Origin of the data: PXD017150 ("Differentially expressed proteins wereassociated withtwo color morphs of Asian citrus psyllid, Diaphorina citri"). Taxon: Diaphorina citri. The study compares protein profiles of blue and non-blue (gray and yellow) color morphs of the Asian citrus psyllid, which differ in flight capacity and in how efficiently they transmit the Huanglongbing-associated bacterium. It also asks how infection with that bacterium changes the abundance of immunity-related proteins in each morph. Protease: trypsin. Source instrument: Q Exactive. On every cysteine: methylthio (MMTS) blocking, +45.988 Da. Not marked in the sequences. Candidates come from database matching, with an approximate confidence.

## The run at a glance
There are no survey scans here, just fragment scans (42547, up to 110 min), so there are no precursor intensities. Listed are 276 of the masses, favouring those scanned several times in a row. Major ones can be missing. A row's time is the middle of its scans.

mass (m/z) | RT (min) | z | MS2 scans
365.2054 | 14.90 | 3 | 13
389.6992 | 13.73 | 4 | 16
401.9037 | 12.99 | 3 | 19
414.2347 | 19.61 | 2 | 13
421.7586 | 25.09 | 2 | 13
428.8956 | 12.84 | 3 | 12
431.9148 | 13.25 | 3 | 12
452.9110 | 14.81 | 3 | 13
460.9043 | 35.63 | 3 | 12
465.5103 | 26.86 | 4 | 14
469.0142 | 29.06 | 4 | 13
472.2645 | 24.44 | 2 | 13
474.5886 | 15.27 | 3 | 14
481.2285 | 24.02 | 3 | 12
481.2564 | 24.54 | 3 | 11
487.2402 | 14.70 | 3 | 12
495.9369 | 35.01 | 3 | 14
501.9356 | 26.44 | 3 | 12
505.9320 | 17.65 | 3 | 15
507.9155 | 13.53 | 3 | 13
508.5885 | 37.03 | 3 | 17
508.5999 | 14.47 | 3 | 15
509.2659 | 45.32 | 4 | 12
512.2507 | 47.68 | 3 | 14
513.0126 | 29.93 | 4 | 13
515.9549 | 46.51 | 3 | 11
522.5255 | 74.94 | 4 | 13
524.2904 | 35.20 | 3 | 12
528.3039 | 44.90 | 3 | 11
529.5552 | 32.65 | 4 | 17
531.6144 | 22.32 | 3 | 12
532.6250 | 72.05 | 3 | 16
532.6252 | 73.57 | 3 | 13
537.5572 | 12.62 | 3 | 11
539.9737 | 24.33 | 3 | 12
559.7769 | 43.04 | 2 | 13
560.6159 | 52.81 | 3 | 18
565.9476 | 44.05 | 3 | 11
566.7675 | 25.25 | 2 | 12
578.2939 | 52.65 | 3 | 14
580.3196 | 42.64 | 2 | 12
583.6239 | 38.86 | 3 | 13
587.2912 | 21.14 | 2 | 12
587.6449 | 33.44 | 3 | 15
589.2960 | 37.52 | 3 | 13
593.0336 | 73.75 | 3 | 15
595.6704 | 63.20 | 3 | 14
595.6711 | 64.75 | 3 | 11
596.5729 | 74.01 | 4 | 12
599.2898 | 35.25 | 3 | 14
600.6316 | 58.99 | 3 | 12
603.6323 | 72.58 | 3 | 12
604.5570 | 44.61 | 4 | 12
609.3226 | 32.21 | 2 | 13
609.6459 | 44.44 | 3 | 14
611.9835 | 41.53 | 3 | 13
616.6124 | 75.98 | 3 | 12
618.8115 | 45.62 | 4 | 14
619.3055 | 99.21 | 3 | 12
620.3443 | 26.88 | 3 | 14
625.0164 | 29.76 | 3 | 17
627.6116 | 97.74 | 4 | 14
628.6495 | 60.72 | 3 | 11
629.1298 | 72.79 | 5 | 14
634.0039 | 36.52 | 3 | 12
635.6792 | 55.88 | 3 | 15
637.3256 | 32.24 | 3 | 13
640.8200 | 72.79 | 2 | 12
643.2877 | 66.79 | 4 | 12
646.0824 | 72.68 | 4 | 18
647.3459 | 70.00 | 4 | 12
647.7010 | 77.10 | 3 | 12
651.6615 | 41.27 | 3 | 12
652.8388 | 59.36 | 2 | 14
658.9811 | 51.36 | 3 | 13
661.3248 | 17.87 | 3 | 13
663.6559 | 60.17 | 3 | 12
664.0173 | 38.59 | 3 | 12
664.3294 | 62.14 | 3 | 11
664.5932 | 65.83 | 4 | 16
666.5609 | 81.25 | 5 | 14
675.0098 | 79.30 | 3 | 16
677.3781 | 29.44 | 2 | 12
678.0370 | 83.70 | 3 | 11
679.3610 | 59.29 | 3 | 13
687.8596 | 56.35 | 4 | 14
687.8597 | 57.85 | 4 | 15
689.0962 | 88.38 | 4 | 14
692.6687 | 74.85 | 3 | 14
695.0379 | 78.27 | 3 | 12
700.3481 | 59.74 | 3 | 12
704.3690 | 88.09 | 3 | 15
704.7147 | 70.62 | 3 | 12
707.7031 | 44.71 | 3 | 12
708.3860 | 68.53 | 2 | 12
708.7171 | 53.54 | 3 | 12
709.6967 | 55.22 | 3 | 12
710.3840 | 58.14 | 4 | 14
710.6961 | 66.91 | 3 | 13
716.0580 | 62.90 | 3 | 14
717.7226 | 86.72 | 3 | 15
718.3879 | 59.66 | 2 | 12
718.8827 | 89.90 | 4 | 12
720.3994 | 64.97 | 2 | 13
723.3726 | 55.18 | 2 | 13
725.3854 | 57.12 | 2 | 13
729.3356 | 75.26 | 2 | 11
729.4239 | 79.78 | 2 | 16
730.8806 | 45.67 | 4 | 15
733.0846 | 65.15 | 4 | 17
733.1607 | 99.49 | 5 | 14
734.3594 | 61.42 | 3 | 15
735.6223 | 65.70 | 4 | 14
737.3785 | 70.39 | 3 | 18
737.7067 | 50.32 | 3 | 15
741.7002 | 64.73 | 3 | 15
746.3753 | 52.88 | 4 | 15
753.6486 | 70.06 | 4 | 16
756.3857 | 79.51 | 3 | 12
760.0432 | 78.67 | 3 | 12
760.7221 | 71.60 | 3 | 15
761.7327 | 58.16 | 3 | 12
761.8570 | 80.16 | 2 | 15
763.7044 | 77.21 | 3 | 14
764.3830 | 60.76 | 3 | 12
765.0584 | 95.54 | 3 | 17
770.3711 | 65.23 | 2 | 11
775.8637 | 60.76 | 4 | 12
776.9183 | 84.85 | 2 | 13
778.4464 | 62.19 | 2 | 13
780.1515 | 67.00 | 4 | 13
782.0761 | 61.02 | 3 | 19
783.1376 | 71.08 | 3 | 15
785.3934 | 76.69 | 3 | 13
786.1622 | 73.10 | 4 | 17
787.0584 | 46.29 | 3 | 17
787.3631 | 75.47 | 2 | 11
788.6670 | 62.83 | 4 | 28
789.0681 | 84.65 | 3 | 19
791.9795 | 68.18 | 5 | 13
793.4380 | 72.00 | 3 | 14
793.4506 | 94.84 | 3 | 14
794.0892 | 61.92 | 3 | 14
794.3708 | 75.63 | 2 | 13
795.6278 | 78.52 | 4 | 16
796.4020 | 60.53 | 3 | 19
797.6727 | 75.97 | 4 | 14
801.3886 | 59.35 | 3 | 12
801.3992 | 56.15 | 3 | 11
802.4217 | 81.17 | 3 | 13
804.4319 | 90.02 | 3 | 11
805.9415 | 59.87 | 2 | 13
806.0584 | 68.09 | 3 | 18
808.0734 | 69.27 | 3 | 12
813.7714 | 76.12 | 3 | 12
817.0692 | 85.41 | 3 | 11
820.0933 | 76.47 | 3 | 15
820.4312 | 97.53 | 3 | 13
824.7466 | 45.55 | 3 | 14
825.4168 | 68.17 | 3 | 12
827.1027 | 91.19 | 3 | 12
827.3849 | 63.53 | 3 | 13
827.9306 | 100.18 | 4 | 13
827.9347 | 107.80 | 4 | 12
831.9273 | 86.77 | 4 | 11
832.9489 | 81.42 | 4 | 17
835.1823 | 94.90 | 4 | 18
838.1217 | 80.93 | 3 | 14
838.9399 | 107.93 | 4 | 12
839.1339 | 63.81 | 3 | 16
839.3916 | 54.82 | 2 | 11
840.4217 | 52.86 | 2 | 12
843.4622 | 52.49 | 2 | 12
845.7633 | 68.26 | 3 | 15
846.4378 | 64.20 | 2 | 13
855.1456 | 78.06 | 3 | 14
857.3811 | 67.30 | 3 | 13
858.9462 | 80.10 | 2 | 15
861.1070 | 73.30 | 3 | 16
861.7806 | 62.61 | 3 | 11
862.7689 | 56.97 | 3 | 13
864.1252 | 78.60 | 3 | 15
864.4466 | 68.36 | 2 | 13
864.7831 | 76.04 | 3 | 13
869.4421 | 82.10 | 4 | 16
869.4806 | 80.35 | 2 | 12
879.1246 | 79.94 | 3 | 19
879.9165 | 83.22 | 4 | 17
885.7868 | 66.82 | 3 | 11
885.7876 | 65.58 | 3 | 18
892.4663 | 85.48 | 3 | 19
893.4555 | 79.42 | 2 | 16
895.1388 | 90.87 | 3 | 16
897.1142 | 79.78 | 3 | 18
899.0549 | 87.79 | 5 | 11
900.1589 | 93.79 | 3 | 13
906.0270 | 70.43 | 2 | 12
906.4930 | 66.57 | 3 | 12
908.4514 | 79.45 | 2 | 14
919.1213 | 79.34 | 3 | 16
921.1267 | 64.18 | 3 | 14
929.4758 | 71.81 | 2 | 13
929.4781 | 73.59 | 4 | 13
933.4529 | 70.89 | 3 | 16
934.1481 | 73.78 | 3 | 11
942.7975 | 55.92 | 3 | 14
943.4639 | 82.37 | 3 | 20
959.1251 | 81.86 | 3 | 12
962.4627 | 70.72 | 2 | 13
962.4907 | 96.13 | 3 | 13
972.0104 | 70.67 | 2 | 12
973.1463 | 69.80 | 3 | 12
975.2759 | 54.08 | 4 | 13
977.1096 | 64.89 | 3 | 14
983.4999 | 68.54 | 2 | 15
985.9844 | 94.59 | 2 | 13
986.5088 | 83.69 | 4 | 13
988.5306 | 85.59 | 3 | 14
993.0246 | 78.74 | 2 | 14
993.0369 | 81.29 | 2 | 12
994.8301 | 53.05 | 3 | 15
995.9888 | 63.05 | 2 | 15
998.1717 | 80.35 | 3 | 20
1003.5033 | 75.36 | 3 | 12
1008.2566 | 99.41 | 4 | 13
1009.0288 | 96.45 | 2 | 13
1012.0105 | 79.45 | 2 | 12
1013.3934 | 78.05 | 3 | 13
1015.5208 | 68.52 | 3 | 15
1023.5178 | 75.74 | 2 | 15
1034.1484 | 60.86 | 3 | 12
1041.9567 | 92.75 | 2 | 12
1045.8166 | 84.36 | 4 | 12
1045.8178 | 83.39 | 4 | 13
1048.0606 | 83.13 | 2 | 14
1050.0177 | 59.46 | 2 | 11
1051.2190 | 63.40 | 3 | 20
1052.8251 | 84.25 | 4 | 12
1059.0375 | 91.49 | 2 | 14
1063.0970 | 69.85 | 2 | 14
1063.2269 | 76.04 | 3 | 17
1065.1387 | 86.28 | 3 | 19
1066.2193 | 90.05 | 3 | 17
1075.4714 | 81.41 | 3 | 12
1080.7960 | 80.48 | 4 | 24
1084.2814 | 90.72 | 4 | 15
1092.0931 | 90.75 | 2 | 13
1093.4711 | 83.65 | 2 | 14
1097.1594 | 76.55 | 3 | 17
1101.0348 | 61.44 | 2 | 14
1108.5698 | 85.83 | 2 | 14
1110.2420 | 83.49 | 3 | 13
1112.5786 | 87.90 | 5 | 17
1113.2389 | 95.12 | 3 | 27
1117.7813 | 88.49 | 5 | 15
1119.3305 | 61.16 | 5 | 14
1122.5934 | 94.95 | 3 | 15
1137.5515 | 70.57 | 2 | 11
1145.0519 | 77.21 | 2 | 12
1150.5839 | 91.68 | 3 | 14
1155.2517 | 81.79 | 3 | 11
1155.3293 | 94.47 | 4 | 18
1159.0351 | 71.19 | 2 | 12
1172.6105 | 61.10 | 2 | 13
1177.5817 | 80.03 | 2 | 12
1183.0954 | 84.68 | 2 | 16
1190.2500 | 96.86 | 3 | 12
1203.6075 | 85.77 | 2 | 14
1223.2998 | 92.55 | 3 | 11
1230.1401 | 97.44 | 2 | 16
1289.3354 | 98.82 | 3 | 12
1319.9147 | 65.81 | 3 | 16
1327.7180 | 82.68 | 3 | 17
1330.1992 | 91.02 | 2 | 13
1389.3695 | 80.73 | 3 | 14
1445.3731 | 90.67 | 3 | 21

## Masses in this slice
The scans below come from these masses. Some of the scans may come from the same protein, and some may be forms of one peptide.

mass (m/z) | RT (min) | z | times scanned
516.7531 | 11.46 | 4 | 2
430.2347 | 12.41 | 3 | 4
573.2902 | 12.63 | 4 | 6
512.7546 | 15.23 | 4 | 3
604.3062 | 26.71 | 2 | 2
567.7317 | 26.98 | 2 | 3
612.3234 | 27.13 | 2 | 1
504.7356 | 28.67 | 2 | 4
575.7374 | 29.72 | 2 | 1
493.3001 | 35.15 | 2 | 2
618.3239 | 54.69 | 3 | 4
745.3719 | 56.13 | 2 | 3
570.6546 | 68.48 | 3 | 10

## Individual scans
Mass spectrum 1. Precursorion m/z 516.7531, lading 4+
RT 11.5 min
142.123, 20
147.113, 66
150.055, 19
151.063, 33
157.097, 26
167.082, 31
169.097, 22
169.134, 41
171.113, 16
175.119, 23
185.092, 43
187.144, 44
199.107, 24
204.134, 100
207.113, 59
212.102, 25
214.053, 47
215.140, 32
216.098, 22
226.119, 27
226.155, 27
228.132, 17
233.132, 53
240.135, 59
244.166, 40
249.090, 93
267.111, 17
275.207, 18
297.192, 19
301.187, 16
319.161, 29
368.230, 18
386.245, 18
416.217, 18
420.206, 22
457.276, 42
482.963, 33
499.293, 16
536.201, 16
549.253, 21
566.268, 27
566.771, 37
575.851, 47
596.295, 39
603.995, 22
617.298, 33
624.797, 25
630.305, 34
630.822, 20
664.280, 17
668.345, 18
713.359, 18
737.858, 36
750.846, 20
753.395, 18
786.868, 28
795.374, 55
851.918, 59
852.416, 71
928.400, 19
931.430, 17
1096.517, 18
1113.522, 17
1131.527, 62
Likeliest peptide: ITM[Oxidation]IDSQKPNQKDETN[Deamidated]GK
Est. probability: 99%
From: Uncharacterized protein PFB0145c-like (LOC103511844, A0A3Q0J3L7)
Peak identities:
147.11	y1
187.14	a2
204.13	y2
215.14	b2
319.16	y3
420.21	y4
549.25	y5
566.27	y10^2
566.77	y10^2 iso1
617.30	y16^3
664.28	y6
737.86	y13^2
786.87	y14-NH3^2
795.37	y14^2
851.92	y15^2
852.42	y15^2 iso1
1113.52	y10-H2O
1131.53	y10

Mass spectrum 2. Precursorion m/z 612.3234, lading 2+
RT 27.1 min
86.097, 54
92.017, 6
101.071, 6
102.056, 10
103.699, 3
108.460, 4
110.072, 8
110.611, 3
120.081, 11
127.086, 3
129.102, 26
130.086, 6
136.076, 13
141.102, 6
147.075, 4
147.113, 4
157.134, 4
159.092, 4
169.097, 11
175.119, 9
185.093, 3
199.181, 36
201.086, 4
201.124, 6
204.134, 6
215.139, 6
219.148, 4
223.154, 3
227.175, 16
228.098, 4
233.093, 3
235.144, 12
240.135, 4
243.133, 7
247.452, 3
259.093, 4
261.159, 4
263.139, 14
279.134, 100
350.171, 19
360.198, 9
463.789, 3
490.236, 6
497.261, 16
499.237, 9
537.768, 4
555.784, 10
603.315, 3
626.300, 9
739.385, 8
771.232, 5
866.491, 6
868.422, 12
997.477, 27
Likeliest peptide: LLEELEHGQR
Est. probability: 99%
From: Ubiquitin-conjugating enzyme E2 variant 2-like (LOC103505015, A0A1S4E688)
Peak identities:
86.10	imm L/I
101.07	imm Q
102.06	imm E
110.07	imm H
175.12	y1
199.18	a2
215.14	int LE-CO
227.18	b2
243.13	int LE
259.09	int EE
360.20	y3
490.24	y8-H2O^2
497.26	y4
499.24	y8^2
555.78	y9^2
603.32	precursor-H2O^2
626.30	y5
739.39	y6
868.42	y7
997.48	y8

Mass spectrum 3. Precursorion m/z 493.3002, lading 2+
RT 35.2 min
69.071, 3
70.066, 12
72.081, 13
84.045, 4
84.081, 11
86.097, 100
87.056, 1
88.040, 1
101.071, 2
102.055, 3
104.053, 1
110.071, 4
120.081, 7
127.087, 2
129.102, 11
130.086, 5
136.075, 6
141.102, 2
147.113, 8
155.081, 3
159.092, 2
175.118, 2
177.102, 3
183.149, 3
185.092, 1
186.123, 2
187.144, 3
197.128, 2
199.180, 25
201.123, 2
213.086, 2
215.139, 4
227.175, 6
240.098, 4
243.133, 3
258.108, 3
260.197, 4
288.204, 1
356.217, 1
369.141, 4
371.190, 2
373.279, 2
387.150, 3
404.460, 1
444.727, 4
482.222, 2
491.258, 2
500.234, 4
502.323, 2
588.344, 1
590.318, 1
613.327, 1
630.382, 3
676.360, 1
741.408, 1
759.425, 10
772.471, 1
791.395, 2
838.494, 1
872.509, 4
Likeliest peptide: ILEQEILK
Est. probability: 99%
From: Uncharacterized protein PFB0145c-like (LOC103511844, A0A3Q0J3L7)
Peak identities:
84.05	imm E-H2O
84.08	imm K-NH3
86.10	imm L/I
101.07	imm Q
102.06	imm E
129.10	y1-H2O
130.09	y1-NH3
147.11	y1
199.18	a2
215.14	int LE-CO
227.18	b2
240.10	int EQ-H2O
243.13	int LE
258.11	int EQ
260.20	y2
356.22	b3
369.14	int EQE-H2O
371.19	int LEQ
373.28	y3
387.15	int EQE
500.23	int LEQE
502.32	y4
630.38	y5
741.41	y6-H2O
759.43	y6
872.51	y7

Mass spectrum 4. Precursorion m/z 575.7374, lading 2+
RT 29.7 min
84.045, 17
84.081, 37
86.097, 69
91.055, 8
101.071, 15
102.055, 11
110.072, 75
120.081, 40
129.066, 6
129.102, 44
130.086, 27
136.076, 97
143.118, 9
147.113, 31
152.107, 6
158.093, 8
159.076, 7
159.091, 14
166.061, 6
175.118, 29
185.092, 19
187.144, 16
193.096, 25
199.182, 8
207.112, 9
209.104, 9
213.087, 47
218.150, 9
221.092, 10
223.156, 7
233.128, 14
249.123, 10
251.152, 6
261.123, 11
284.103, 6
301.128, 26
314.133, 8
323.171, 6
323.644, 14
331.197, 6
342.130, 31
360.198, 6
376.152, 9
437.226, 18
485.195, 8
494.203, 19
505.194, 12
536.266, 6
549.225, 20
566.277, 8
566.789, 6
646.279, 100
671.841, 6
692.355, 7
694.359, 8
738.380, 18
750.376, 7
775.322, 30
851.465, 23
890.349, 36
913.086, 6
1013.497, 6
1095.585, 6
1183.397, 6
Likeliest peptide: YPDEPPQCR
Est. probability: 99%
From: Ubiquitin-conjugating enzyme E2 variant 2-like (LOC103505015, A0A1S4E688)
Peak identities:
84.05	imm E-H2O
101.07	imm Q
102.06	imm E
136.08	imm Y
158.09	y1-NH3
175.12	y1
233.13	a2
261.12	b2
323.17	int PPQ
323.64	y5^2
342.13	int PDE
376.15	b3
485.20	y8-H2O^2
494.20	y8^2
505.19	b4
549.23	y4
646.28	y5
775.32	y6
890.35	y7

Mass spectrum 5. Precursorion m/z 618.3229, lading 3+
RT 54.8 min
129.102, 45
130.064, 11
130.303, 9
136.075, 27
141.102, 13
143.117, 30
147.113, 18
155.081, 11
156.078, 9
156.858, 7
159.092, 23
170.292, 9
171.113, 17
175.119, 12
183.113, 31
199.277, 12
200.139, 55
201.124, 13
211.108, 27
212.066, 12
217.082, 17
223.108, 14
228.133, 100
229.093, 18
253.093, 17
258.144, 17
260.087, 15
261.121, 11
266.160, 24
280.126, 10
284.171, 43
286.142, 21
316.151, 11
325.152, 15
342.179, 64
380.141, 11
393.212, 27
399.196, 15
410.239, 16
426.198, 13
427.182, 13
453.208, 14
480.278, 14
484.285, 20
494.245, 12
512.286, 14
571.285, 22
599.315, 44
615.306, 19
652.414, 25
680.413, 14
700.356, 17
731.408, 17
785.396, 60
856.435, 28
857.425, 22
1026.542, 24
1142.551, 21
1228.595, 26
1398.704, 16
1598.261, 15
Likeliest peptide: LNNIGLSN[Deamidated]GLAWSLDHK
Est. probability: 98%
From: Regucalcin-like (LOC103509948, A0A1S3D2F1)
Peak identities:
129.10	y1-H2O
143.12	int IG-CO
147.11	y1
159.09	imm W
171.11	int IG
183.11	int LS-H2O
200.14	a2
201.12	int LS
211.11	b2-NH3
228.13	b2
229.09	int NN
253.09	int DH
258.14	int GLS
260.09	int SN[Deamidated]G
266.16	y2-H2O
284.17	y2
286.14	int N[Deamidated]GL
316.15	int LSN[Deamidated]
325.15	b3-NH3
342.18	b3
399.20	y3
453.21	int SLDH
484.29	a5
512.29	b5
571.29	y10^2
599.32	y5
785.40	y6
856.44	y7
1026.54	y9
1228.60	y11
1398.70	y13

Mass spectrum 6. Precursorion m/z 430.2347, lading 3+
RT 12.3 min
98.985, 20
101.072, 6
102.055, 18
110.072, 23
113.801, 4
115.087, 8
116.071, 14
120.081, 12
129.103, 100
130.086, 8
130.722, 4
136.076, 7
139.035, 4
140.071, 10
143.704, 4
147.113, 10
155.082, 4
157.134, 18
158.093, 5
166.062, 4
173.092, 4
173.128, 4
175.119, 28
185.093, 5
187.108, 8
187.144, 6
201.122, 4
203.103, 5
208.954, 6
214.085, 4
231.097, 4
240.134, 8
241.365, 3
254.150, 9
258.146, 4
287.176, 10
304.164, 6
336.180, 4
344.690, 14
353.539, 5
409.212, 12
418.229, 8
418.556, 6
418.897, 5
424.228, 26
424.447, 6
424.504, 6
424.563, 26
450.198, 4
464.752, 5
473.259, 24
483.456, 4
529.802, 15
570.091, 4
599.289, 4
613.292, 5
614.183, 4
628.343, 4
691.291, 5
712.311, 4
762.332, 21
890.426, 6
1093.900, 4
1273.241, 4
Likeliest peptide: ETLKEDRLER
Est. probability: 99%
From: Uncharacterized protein PFB0145c-like (LOC103511844, A0A3Q0J3L7)
Peak identities:
102.06	a1
158.09	y1-NH3
175.12	y1
203.10	a2
231.10	b2
287.18	y4^2
304.16	y2
336.18	y5-NH3^2
344.69	y5^2
353.54	y8^3
409.21	y6^2
424.23	precursor-H2O^3
424.56	precursor-H2O^3 iso1
473.26	y7^2
529.80	y8^2

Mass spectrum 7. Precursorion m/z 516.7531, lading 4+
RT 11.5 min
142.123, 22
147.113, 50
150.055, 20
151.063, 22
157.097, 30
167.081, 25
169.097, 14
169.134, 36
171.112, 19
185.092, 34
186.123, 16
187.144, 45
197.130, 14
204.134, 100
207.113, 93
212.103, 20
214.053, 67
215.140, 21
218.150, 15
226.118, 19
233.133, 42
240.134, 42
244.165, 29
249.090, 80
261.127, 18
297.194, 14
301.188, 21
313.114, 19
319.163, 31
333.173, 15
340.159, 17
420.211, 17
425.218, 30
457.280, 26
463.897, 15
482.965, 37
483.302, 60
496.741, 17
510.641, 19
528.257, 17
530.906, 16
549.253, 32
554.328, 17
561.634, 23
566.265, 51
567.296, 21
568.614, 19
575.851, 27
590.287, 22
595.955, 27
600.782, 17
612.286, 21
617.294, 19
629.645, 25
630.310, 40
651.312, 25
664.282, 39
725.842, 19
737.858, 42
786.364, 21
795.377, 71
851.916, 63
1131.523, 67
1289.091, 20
Same precursor as scan 1 and at about the same time. The peaks in common include that scan's y5, y6, y10, y10^2, y13^2, y14^2, y15^2 and y16^3.
Likeliest peptide: ITM[Oxidation]IDSQKPNQKDETN[Deamidated]GK
Est. probability: 99%
From: Uncharacterized protein PFB0145c-like (LOC103511844, A0A3Q0J3L7)
Peak identities:
147.11	y1
186.12	y2-H2O
187.14	a2
197.13	b2-H2O
204.13	y2
215.14	b2
319.16	y3
420.21	y4
549.25	y5
566.27	y10^2
590.29	b5
617.29	y16^3
630.31	y11^2
664.28	y6
737.86	y13^2
786.36	y14-H2O^2
795.38	y14^2
851.92	y15^2
1131.52	y10

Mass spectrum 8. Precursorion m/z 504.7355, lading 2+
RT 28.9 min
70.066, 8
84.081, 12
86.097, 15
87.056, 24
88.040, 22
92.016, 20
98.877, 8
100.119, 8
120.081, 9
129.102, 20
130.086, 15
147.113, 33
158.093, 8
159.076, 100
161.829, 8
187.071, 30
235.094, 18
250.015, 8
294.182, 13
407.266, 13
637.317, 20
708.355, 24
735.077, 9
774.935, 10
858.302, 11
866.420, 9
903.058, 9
Likeliest peptide: no reliable match

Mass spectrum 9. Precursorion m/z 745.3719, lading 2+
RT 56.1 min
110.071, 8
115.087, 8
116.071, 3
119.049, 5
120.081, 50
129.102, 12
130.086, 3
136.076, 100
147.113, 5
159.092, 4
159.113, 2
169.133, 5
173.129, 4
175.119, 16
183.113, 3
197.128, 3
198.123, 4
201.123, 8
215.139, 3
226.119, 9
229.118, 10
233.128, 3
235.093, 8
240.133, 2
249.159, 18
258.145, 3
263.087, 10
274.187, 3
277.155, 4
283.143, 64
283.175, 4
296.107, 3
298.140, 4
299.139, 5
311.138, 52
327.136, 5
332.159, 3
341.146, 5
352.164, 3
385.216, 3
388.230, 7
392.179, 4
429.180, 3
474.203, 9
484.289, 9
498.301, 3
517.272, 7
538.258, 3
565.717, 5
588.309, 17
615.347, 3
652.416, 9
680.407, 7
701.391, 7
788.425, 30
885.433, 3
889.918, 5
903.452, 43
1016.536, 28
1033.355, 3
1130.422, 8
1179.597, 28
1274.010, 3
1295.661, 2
Likeliest peptide: FYYIDSLAENVR
Est. probability: 99%
From: Regucalcin-like (LOC103509948, A0A1S3D2F1)
Peak identities:
120.08	imm F
136.08	imm Y
173.13	int SL-CO
175.12	y1
183.11	int SL-H2O
201.12	int SL
229.12	int ID
249.16	int YI-CO
274.19	y2
277.16	int YI
283.14	a2
299.14	int YY-CO
311.14	b2
327.14	int YY
388.23	y3
392.18	int YID
474.20	b3
517.27	y4
588.31	y5
701.39	y6
788.43	y7
885.43	y8-H2O
903.45	y8
1016.54	y9
1179.60	y10

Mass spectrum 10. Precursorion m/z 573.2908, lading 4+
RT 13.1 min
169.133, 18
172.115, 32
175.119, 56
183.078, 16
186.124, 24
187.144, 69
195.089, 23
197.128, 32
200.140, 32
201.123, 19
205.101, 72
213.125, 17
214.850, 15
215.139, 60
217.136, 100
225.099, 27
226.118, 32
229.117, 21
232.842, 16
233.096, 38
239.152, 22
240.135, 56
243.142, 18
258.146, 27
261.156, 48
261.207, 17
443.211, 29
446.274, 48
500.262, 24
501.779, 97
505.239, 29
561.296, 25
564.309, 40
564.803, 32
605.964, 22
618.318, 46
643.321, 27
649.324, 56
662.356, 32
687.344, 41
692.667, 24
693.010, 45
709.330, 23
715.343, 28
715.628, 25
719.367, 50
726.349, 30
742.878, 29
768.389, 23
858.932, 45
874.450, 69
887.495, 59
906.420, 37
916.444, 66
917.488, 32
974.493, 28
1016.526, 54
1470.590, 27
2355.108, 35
Likeliest peptide: ITMIDSQKPNQKDETN[Deamidated]GKNK
Est. probability: 99%
From: Uncharacterized protein PFB0145c-like (LOC103511844, A0A3Q0J3L7)
Peak identities:
187.14	a2
197.13	b2-H2O
215.14	b2
261.16	y2
446.27	y4
561.30	y5
643.32	b6-H2O
662.36	y6
687.34	y12^2
692.67	y18^3
715.34	b19^3
726.35	y19^3
742.88	y13-NH3^2
858.93	y15^2
906.42	y8
916.44	y16^2
917.49	b8

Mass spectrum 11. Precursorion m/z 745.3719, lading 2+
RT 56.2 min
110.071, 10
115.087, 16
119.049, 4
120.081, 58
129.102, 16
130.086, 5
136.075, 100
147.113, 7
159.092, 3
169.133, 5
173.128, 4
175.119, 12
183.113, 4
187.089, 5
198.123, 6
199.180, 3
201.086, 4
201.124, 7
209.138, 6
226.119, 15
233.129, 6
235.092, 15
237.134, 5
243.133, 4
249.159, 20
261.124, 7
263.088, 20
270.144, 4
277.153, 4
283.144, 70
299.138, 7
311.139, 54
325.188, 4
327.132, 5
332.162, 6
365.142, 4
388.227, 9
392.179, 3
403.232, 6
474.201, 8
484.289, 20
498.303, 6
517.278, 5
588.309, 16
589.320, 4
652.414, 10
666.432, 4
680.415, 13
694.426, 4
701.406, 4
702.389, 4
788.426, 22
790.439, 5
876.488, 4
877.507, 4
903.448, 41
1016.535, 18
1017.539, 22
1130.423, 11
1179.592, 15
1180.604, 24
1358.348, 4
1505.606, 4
Same precursor as scan 9 and at about the same time. The peaks in common include scan 9's b3, y1, y3, y5, y7, y8, y9 and y10.
Likeliest peptide: FYYIDSLAENVR
Est. probability: 99%
From: Regucalcin-like (LOC103509948, A0A1S3D2F1)
Peak identities:
120.08	imm F
136.08	imm Y
173.13	int SL-CO
175.12	y1
183.11	int SL-H2O
201.09	int AE
201.12	int SL
249.16	int YI-CO
277.15	int YI
283.14	a2
299.14	int YY-CO
311.14	b2
327.13	int YY
388.23	y3
392.18	int YID
474.20	b3
588.31	y5
788.43	y7
903.45	y8
1016.54	y9
1017.54	y9 iso1
1179.59	y10

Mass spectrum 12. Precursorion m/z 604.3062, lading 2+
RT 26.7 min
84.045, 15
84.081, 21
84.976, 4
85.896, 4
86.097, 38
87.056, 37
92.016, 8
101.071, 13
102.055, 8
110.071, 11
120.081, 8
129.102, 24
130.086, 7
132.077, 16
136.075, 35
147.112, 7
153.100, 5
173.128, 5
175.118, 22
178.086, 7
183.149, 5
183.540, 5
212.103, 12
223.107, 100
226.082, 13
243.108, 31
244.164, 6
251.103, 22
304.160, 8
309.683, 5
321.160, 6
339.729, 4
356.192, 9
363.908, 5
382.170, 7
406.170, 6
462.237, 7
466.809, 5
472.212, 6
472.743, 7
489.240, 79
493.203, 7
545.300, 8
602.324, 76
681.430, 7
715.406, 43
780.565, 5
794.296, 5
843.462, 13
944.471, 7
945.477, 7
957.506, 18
Likeliest peptide: SYNQLIGQER
Est. probability: 99%
From: Uncharacterized protein PFB0145c-like (LOC103511844, A0A3Q0J3L7)
Peak identities:
84.05	imm E-H2O
86.10	imm L/I
87.06	imm N
101.07	imm Q
102.06	imm E
136.08	imm Y
175.12	y1
223.11	a2
243.11	int NQ
251.10	b2
304.16	y2
356.19	int NQL
406.17	int YNQ
472.21	y4-NH3
489.24	y4
493.20	b4
602.32	y5
715.41	y6
843.46	y7
957.51	y8

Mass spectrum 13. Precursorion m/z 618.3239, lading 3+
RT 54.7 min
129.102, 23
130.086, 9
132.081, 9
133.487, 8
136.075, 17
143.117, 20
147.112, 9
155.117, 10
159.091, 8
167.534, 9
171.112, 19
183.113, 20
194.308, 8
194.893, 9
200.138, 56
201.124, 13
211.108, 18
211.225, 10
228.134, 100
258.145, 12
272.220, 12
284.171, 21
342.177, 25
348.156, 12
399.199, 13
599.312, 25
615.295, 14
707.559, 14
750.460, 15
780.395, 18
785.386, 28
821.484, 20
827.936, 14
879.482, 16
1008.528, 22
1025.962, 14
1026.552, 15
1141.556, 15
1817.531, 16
The same precursor as scan 5 and at about the same time. The peaks in common include that scan's b2, b3, y1, y2, y3, y5 and y6.
Likeliest peptide: LNNIGLSN[Deamidated]GLAWSLDHK
Est. probability: 90%
From: Regucalcin-like (LOC103509948, A0A1S3D2F1)
Peak identities:
129.10	y1-H2O
130.09	y1-NH3
143.12	int IG-CO
147.11	y1
159.09	imm W
171.11	int IG
183.11	int LS-H2O
200.14	a2
201.12	int LS
211.11	b2-NH3
228.13	b2
258.15	int GLS
284.17	y2
342.18	b3
399.20	y3
599.31	y5
785.39	y6
1008.53	y9-H2O
1141.56	y10

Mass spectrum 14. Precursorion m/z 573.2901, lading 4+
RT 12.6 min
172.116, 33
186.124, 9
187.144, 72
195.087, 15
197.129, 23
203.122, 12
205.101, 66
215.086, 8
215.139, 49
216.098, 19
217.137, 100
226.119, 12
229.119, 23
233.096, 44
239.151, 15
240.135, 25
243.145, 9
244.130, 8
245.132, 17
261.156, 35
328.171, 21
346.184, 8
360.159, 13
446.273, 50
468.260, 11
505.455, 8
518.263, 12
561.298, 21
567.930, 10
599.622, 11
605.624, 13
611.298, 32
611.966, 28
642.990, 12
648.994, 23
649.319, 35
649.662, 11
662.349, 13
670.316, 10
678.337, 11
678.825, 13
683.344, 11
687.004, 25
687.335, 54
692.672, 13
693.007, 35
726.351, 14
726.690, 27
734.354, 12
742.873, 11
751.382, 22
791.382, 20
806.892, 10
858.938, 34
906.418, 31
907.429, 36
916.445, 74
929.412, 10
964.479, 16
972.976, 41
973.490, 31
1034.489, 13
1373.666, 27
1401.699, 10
Same precursor as scan 10. The peaks in common include scan 10's y5, y6, y8, y12^2, y15^2, y16^2, y18^3 and y19^3.
Likeliest peptide: ITMIDSQKPNQKDETN[Deamidated]GKNK
Est. probability: 99%
From: Uncharacterized protein PFB0145c-like (LOC103511844, A0A3Q0J3L7)
Peak identities:
186.12	int GK
187.14	a2
197.13	b2-H2O
205.10	int TM-CO
215.09	int TM-H2O
215.14	b2
216.10	int SQ
217.14	int MI-CO
229.12	int ID
233.10	int TM
243.15	y2-H2O
244.13	y2-NH3
245.13	int MI
261.16	y2
328.17	b3-H2O
346.18	b3
360.16	int MID
446.27	y4
468.26	int QKPN
561.30	y5
611.30	y16^3
648.99	y17^3
662.35	y6
678.34	y12-H2O^2
678.83	y12-NH3^2
687.34	y12^2
692.67	y18^3
726.35	y19^3
726.69	y19^3 iso1
742.87	y13-NH3^2
751.38	y13^2
791.38	y7
806.89	y14-NH3^2
858.94	y15^2
906.42	y8
907.43	y16-H2O^2
916.45	y16^2
964.48	y17-NH3^2
972.98	y17^2
1373.67	y12

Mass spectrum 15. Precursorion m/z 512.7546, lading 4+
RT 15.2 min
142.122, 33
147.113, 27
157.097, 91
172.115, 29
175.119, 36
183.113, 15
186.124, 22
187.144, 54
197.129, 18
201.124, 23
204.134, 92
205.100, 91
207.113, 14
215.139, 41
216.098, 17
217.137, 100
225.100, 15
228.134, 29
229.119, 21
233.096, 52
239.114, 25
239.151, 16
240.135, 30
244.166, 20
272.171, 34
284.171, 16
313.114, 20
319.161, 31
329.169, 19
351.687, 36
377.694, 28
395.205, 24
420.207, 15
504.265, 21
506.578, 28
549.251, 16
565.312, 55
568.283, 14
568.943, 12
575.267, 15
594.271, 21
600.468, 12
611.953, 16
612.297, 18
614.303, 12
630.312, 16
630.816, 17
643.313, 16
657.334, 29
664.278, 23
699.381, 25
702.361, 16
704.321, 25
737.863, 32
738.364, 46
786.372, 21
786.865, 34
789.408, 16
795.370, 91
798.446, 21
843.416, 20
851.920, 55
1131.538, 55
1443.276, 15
Against scan 1, the neutral mass is about 15.99 Da lighter. Recurring here: that scan's y3, y4, y5, y6, y10, y13^2, y14^2 and y15^2. Moved by the same mass, divided by the ion's charge: that scan's y16^3 to 611.95.
Likeliest peptide: ITMIDSQKPNQKDETN[Deamidated]GK
Est. probability: 99%
From: Uncharacterized protein PFB0145c-like (LOC103511844, A0A3Q0J3L7)
Peak identities:
147.11	y1
186.12	y2-H2O
187.14	a2
197.13	b2-H2O
204.13	y2
215.14	b2
319.16	y3
420.21	y4
549.25	y5
568.28	y15^3
611.95	y16^3
630.31	y11^2
630.82	y11^2 iso1
643.31	b6-H2O
664.28	y6
737.86	y13^2
738.36	y13^2 iso1
786.37	y14-H2O^2
786.87	y14-NH3^2
795.37	y14^2
843.42	y15-NH3^2
851.92	y15^2
1131.54	y10

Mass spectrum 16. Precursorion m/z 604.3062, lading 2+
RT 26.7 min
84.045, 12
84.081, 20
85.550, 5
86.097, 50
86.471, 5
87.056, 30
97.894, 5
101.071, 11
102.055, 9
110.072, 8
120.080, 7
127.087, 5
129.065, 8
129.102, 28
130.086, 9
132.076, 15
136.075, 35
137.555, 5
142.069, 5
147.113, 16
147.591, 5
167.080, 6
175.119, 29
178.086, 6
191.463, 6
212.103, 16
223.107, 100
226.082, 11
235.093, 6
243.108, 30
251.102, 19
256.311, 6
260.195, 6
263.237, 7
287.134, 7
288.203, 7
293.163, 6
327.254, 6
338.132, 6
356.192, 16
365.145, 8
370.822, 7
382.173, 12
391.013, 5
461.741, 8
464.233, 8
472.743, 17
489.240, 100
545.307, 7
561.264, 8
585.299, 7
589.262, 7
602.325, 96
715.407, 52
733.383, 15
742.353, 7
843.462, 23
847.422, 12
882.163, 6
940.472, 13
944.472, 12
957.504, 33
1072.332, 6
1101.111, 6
Same precursor as scan 12 and at about the same time. Recurring here: scan 12's b2, y1, y4, y5, y6, y7 and y8.
Likeliest peptide: SYNQLIGQER
Est. probability: 99%
From: Uncharacterized protein PFB0145c-like (LOC103511844, A0A3Q0J3L7)
Peak identities:
84.05	imm E-H2O
86.10	imm L/I
87.06	imm N
101.07	imm Q
102.06	imm E
136.08	imm Y
175.12	y1
223.11	a2
243.11	int NQ
251.10	b2
287.13	y2-NH3
356.19	int NQL
365.15	b3
489.24	y4
585.30	y5-NH3
589.26	b5-NH3
602.33	y5
715.41	y6
843.46	y7
957.50	y8

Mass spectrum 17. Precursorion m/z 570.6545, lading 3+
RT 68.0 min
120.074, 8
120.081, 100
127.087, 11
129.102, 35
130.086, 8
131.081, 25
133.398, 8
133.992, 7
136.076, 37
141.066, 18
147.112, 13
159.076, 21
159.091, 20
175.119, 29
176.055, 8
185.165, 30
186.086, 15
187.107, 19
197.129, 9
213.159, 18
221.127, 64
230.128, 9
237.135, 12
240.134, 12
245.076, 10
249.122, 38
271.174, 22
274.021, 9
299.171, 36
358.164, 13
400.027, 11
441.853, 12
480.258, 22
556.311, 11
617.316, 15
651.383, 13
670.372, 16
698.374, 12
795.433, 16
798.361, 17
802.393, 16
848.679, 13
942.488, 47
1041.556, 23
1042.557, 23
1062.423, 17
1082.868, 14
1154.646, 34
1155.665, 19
Likeliest peptide: not identified

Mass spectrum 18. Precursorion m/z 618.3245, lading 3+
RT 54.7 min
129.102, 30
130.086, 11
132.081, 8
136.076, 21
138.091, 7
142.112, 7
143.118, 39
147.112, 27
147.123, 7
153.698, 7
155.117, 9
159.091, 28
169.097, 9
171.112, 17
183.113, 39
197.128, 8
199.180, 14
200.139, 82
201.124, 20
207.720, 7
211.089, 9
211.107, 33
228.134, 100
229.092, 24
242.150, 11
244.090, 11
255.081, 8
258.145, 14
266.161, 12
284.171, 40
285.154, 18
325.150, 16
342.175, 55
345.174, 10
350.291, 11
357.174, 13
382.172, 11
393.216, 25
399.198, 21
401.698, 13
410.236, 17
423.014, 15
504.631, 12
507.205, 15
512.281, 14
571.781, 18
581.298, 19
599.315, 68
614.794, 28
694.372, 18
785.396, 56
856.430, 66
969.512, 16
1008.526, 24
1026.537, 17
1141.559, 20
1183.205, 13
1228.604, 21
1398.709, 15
Same precursor as scan 13 and at about the same time. The peaks in common include scan 13's b2, b3, y1, y2, y3, y5, y6 and y10.
Likeliest peptide: LNNIGLSN[Deamidated]GLAWSLDHK
Est. probability: 99%
From: Regucalcin-like (LOC103509948, A0A1S3D2F1)
Peak identities:
129.10	y1-H2O
130.09	y1-NH3
143.12	int IG-CO
147.11	y1
159.09	imm W
171.11	int IG
183.11	int LS-H2O
200.14	a2
201.12	int LS
211.11	b2-NH3
228.13	b2
229.09	int NN
242.15	int GLA
258.15	int GLS
266.16	y2-H2O
284.17	y2
285.15	int NIG
325.15	b3-NH3
342.18	b3
357.17	int N[Deamidated]GLA
382.17	y3-NH3
399.20	y3
512.28	b5
581.30	y5-H2O
599.32	y5
614.79	y11^2
785.40	y6
856.43	y7
969.51	y8
1008.53	y9-H2O
1026.54	y9
1141.56	y10
1228.60	y11
1398.71	y13

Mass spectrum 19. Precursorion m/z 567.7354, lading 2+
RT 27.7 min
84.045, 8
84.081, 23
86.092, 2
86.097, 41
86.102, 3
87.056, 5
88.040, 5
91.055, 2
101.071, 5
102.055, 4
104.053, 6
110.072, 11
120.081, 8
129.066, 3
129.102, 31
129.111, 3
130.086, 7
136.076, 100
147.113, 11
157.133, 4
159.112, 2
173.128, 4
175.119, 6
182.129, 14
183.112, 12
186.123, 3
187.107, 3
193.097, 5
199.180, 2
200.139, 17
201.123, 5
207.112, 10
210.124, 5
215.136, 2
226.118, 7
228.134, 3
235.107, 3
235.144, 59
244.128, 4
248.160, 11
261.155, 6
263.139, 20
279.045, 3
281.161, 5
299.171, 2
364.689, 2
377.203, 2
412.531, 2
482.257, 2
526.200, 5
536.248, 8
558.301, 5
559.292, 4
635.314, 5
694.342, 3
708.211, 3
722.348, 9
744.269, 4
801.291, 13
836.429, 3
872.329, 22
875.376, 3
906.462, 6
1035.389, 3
Likeliest peptide: VYAGSMCETK
Est. probability: 99%
From: Regucalcin-like (LOC103509948, A0A1S3D2F1)
Peak identities:
84.05	imm E-H2O
84.08	imm K-NH3
101.07	int AG-CO
102.06	imm E
104.05	imm M
129.07	int AG
129.10	y1-H2O
130.09	y1-NH3
136.08	imm Y
147.11	y1
207.11	int YA-CO
235.11	int YA
235.14	a2
248.16	y2
263.14	b2
279.05	int CE
377.20	y3
526.20	y4
744.27	y6
801.29	y7
872.33	y8
1035.39	y9
Probably co-isolated: QVALSVGSMNK (2+, m/z 567.30): b2 228.13, y2 261.16, b3 299.17, y5 536.25, y6 635.31, y7 722.35

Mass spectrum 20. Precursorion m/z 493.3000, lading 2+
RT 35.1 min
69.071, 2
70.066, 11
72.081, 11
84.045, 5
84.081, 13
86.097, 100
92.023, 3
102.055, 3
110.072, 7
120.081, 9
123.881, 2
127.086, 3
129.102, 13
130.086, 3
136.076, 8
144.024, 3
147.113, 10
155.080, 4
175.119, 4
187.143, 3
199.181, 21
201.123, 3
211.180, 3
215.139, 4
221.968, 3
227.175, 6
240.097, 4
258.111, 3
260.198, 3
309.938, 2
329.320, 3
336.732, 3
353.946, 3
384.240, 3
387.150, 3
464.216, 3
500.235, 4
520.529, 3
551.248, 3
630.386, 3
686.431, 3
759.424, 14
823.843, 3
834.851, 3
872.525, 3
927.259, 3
The same precursor as scan 3 and at about the same time. Recurring here: scan 3's b2, y1, y2, y5, y6 and y7.
Likeliest peptide: ILEQEILK
Est. probability: 98%
From: Uncharacterized protein PFB0145c-like (LOC103511844, A0A3Q0J3L7)
Peak identities:
84.05	imm E-H2O
84.08	imm K-NH3
86.10	imm L/I
102.06	imm E
129.10	y1-H2O
130.09	y1-NH3
147.11	y1
199.18	a2
227.18	b2
240.10	int EQ-H2O
258.11	int EQ
260.20	y2
387.15	int EQE
500.24	int LEQE
630.39	y5
759.42	y6
872.53	y7

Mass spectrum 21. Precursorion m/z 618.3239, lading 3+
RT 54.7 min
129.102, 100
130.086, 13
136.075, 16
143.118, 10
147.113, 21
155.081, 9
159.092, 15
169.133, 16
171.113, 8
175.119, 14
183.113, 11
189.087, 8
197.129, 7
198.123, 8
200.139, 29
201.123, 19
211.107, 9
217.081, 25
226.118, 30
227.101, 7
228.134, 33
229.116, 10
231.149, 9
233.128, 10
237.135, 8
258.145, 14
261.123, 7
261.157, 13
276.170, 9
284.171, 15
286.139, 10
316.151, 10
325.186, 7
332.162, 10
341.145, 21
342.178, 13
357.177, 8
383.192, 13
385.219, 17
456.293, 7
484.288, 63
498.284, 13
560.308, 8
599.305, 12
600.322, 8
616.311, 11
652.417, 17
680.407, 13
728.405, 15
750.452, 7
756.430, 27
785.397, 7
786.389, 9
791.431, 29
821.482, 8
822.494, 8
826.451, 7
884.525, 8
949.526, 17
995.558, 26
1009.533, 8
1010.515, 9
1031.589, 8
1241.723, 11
Same precursor as scan 13 and at about the same time. Shared peaks include that scan's b2, b3, y1, y2, y5 and y6.
Likeliest peptide: LNNIGLSN[Deamidated]GLAWSLDHK
Est. probability: 80%
Alternatives: another sequence or form, 20%
From: Regucalcin-like (LOC103509948, A0A1S3D2F1), if the peptide is right
Peak identities:
129.10	y1-H2O
130.09	y1-NH3
147.11	y1
159.09	imm W
200.14	a2
211.11	b2-NH3
228.13	b2
284.17	y2
342.18	b3
599.31	y5
785.40	y6

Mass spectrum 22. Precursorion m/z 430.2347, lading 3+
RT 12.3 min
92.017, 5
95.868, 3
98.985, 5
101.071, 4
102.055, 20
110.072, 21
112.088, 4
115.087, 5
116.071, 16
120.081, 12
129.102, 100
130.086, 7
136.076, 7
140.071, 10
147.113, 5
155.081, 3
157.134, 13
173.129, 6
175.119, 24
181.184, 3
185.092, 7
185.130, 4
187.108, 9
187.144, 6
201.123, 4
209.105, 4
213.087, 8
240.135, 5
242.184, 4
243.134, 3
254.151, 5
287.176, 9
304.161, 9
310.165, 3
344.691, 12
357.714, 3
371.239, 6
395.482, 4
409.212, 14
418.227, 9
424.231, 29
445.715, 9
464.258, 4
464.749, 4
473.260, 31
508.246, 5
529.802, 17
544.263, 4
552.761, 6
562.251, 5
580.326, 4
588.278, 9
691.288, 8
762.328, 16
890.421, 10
Same precursor as scan 6 and at about the same time. The peaks in common include scan 6's y1, y2, y4^2, y5^2, y6^2, y7^2 and y8^2.
Likeliest peptide: ETLKEDRLER
Est. probability: 99%
From: Uncharacterized protein PFB0145c-like (LOC103511844, A0A3Q0J3L7)
Peak identities:
102.06	a1
112.09	imm R-NH3
175.12	y1
213.09	b2-H2O
287.18	y4^2
304.16	y2
344.69	y5^2
409.21	y6^2
424.23	precursor-H2O^3
464.26	y7-H2O^2
464.75	y7-NH3^2
473.26	y7^2
529.80	y8^2
580.33	y9^2

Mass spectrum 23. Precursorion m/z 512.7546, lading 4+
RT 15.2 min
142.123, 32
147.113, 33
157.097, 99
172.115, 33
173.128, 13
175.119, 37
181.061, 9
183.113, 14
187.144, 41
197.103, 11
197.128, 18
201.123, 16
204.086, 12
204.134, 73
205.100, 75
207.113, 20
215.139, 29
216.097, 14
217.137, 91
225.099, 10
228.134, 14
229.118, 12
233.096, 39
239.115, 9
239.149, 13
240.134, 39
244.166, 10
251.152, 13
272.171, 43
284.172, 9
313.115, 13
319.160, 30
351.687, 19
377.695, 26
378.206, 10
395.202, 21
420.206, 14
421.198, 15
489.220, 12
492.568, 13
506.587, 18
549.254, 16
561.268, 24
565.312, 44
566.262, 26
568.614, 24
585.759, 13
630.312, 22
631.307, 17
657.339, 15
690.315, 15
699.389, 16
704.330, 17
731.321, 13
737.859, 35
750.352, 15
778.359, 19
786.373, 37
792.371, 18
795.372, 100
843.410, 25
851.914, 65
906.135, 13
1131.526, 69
Same precursor as scan 15 and at about the same time. The peaks in common include that scan's y3, y4, y5, y10, y11^2, y13^2, y14^2 and y15^2.
Likeliest peptide: ITMIDSQKPNQKDETN[Deamidated]GK
Est. probability: 99%
From: Uncharacterized protein PFB0145c-like (LOC103511844, A0A3Q0J3L7)
Peak identities:
147.11	y1
187.14	a2
197.13	b2-H2O
204.13	y2
215.14	b2
319.16	y3
420.21	y4
549.25	y5
566.26	y10^2
630.31	y11^2
737.86	y13^2
786.37	y14-H2O^2
792.37	y7
795.37	y14^2
851.91	y15^2
1131.53	y10

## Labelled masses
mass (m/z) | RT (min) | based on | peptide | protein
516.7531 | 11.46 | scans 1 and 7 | ITM[Oxidation]IDSQKPNQKDETN[Deamidated]GK | Uncharacterized protein PFB0145c-like (A0A3Q0J3L7)
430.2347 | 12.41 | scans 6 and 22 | ETLKEDRLER | Uncharacterized protein PFB0145c-like (A0A3Q0J3L7)
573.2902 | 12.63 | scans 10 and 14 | ITMIDSQKPNQKDETN[Deamidated]GKNK | Uncharacterized protein PFB0145c-like (A0A3Q0J3L7)
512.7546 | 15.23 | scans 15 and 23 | ITMIDSQKPNQKDETN[Deamidated]GK | Uncharacterized protein PFB0145c-like (A0A3Q0J3L7)
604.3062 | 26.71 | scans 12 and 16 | SYNQLIGQER | Uncharacterized protein PFB0145c-like (A0A3Q0J3L7)
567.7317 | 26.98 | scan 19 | VYAGSMCETK | Regucalcin-like (A0A1S3D2F1)
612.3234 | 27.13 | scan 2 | LLEELEHGQR | Ubiquitin-conjugating enzyme E2 variant 2-like (A0A1S4E688)
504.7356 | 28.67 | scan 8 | unlabelled | -
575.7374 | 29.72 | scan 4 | YPDEPPQCR | Ubiquitin-conjugating enzyme E2 variant 2-like (A0A1S4E688)
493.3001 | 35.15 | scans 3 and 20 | ILEQEILK | Uncharacterized protein PFB0145c-like (A0A3Q0J3L7)
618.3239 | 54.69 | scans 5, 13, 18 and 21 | LNNIGLSN[Deamidated]GLAWSLDHK | Regucalcin-like (A0A1S3D2F1)
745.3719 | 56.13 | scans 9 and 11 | FYYIDSLAENVR | Regucalcin-like (A0A1S3D2F1)
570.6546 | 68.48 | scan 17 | unlabelled | -

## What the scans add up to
- Scans 1, 3, 6, 7, 10, 12, 14, 15, 16, 20, 22 and 23: 5 peptides of Uncharacterized protein PFB0145c-like (LOC103511844, A0A3Q0J3L7). These scans cover residues 109-118, 330-349, 675-682 and 1067-1076 of its 1155 residues.
- Scans 2 and 4: 2 peptides of Ubiquitin-conjugating enzyme E2 variant 2-like (LOC103505015, A0A1S4E688). These scans cover residues 12-21 and 70-78 of its 103 residues.
- Scans 5, 9, 11, 13, 18 and 19: 3 peptides of Regucalcin-like (LOC103509948, A0A1S3D2F1). These scans cover residues 70-79, 104-120 and 122-133 of its 155 residues. Scan 21 may belong here too.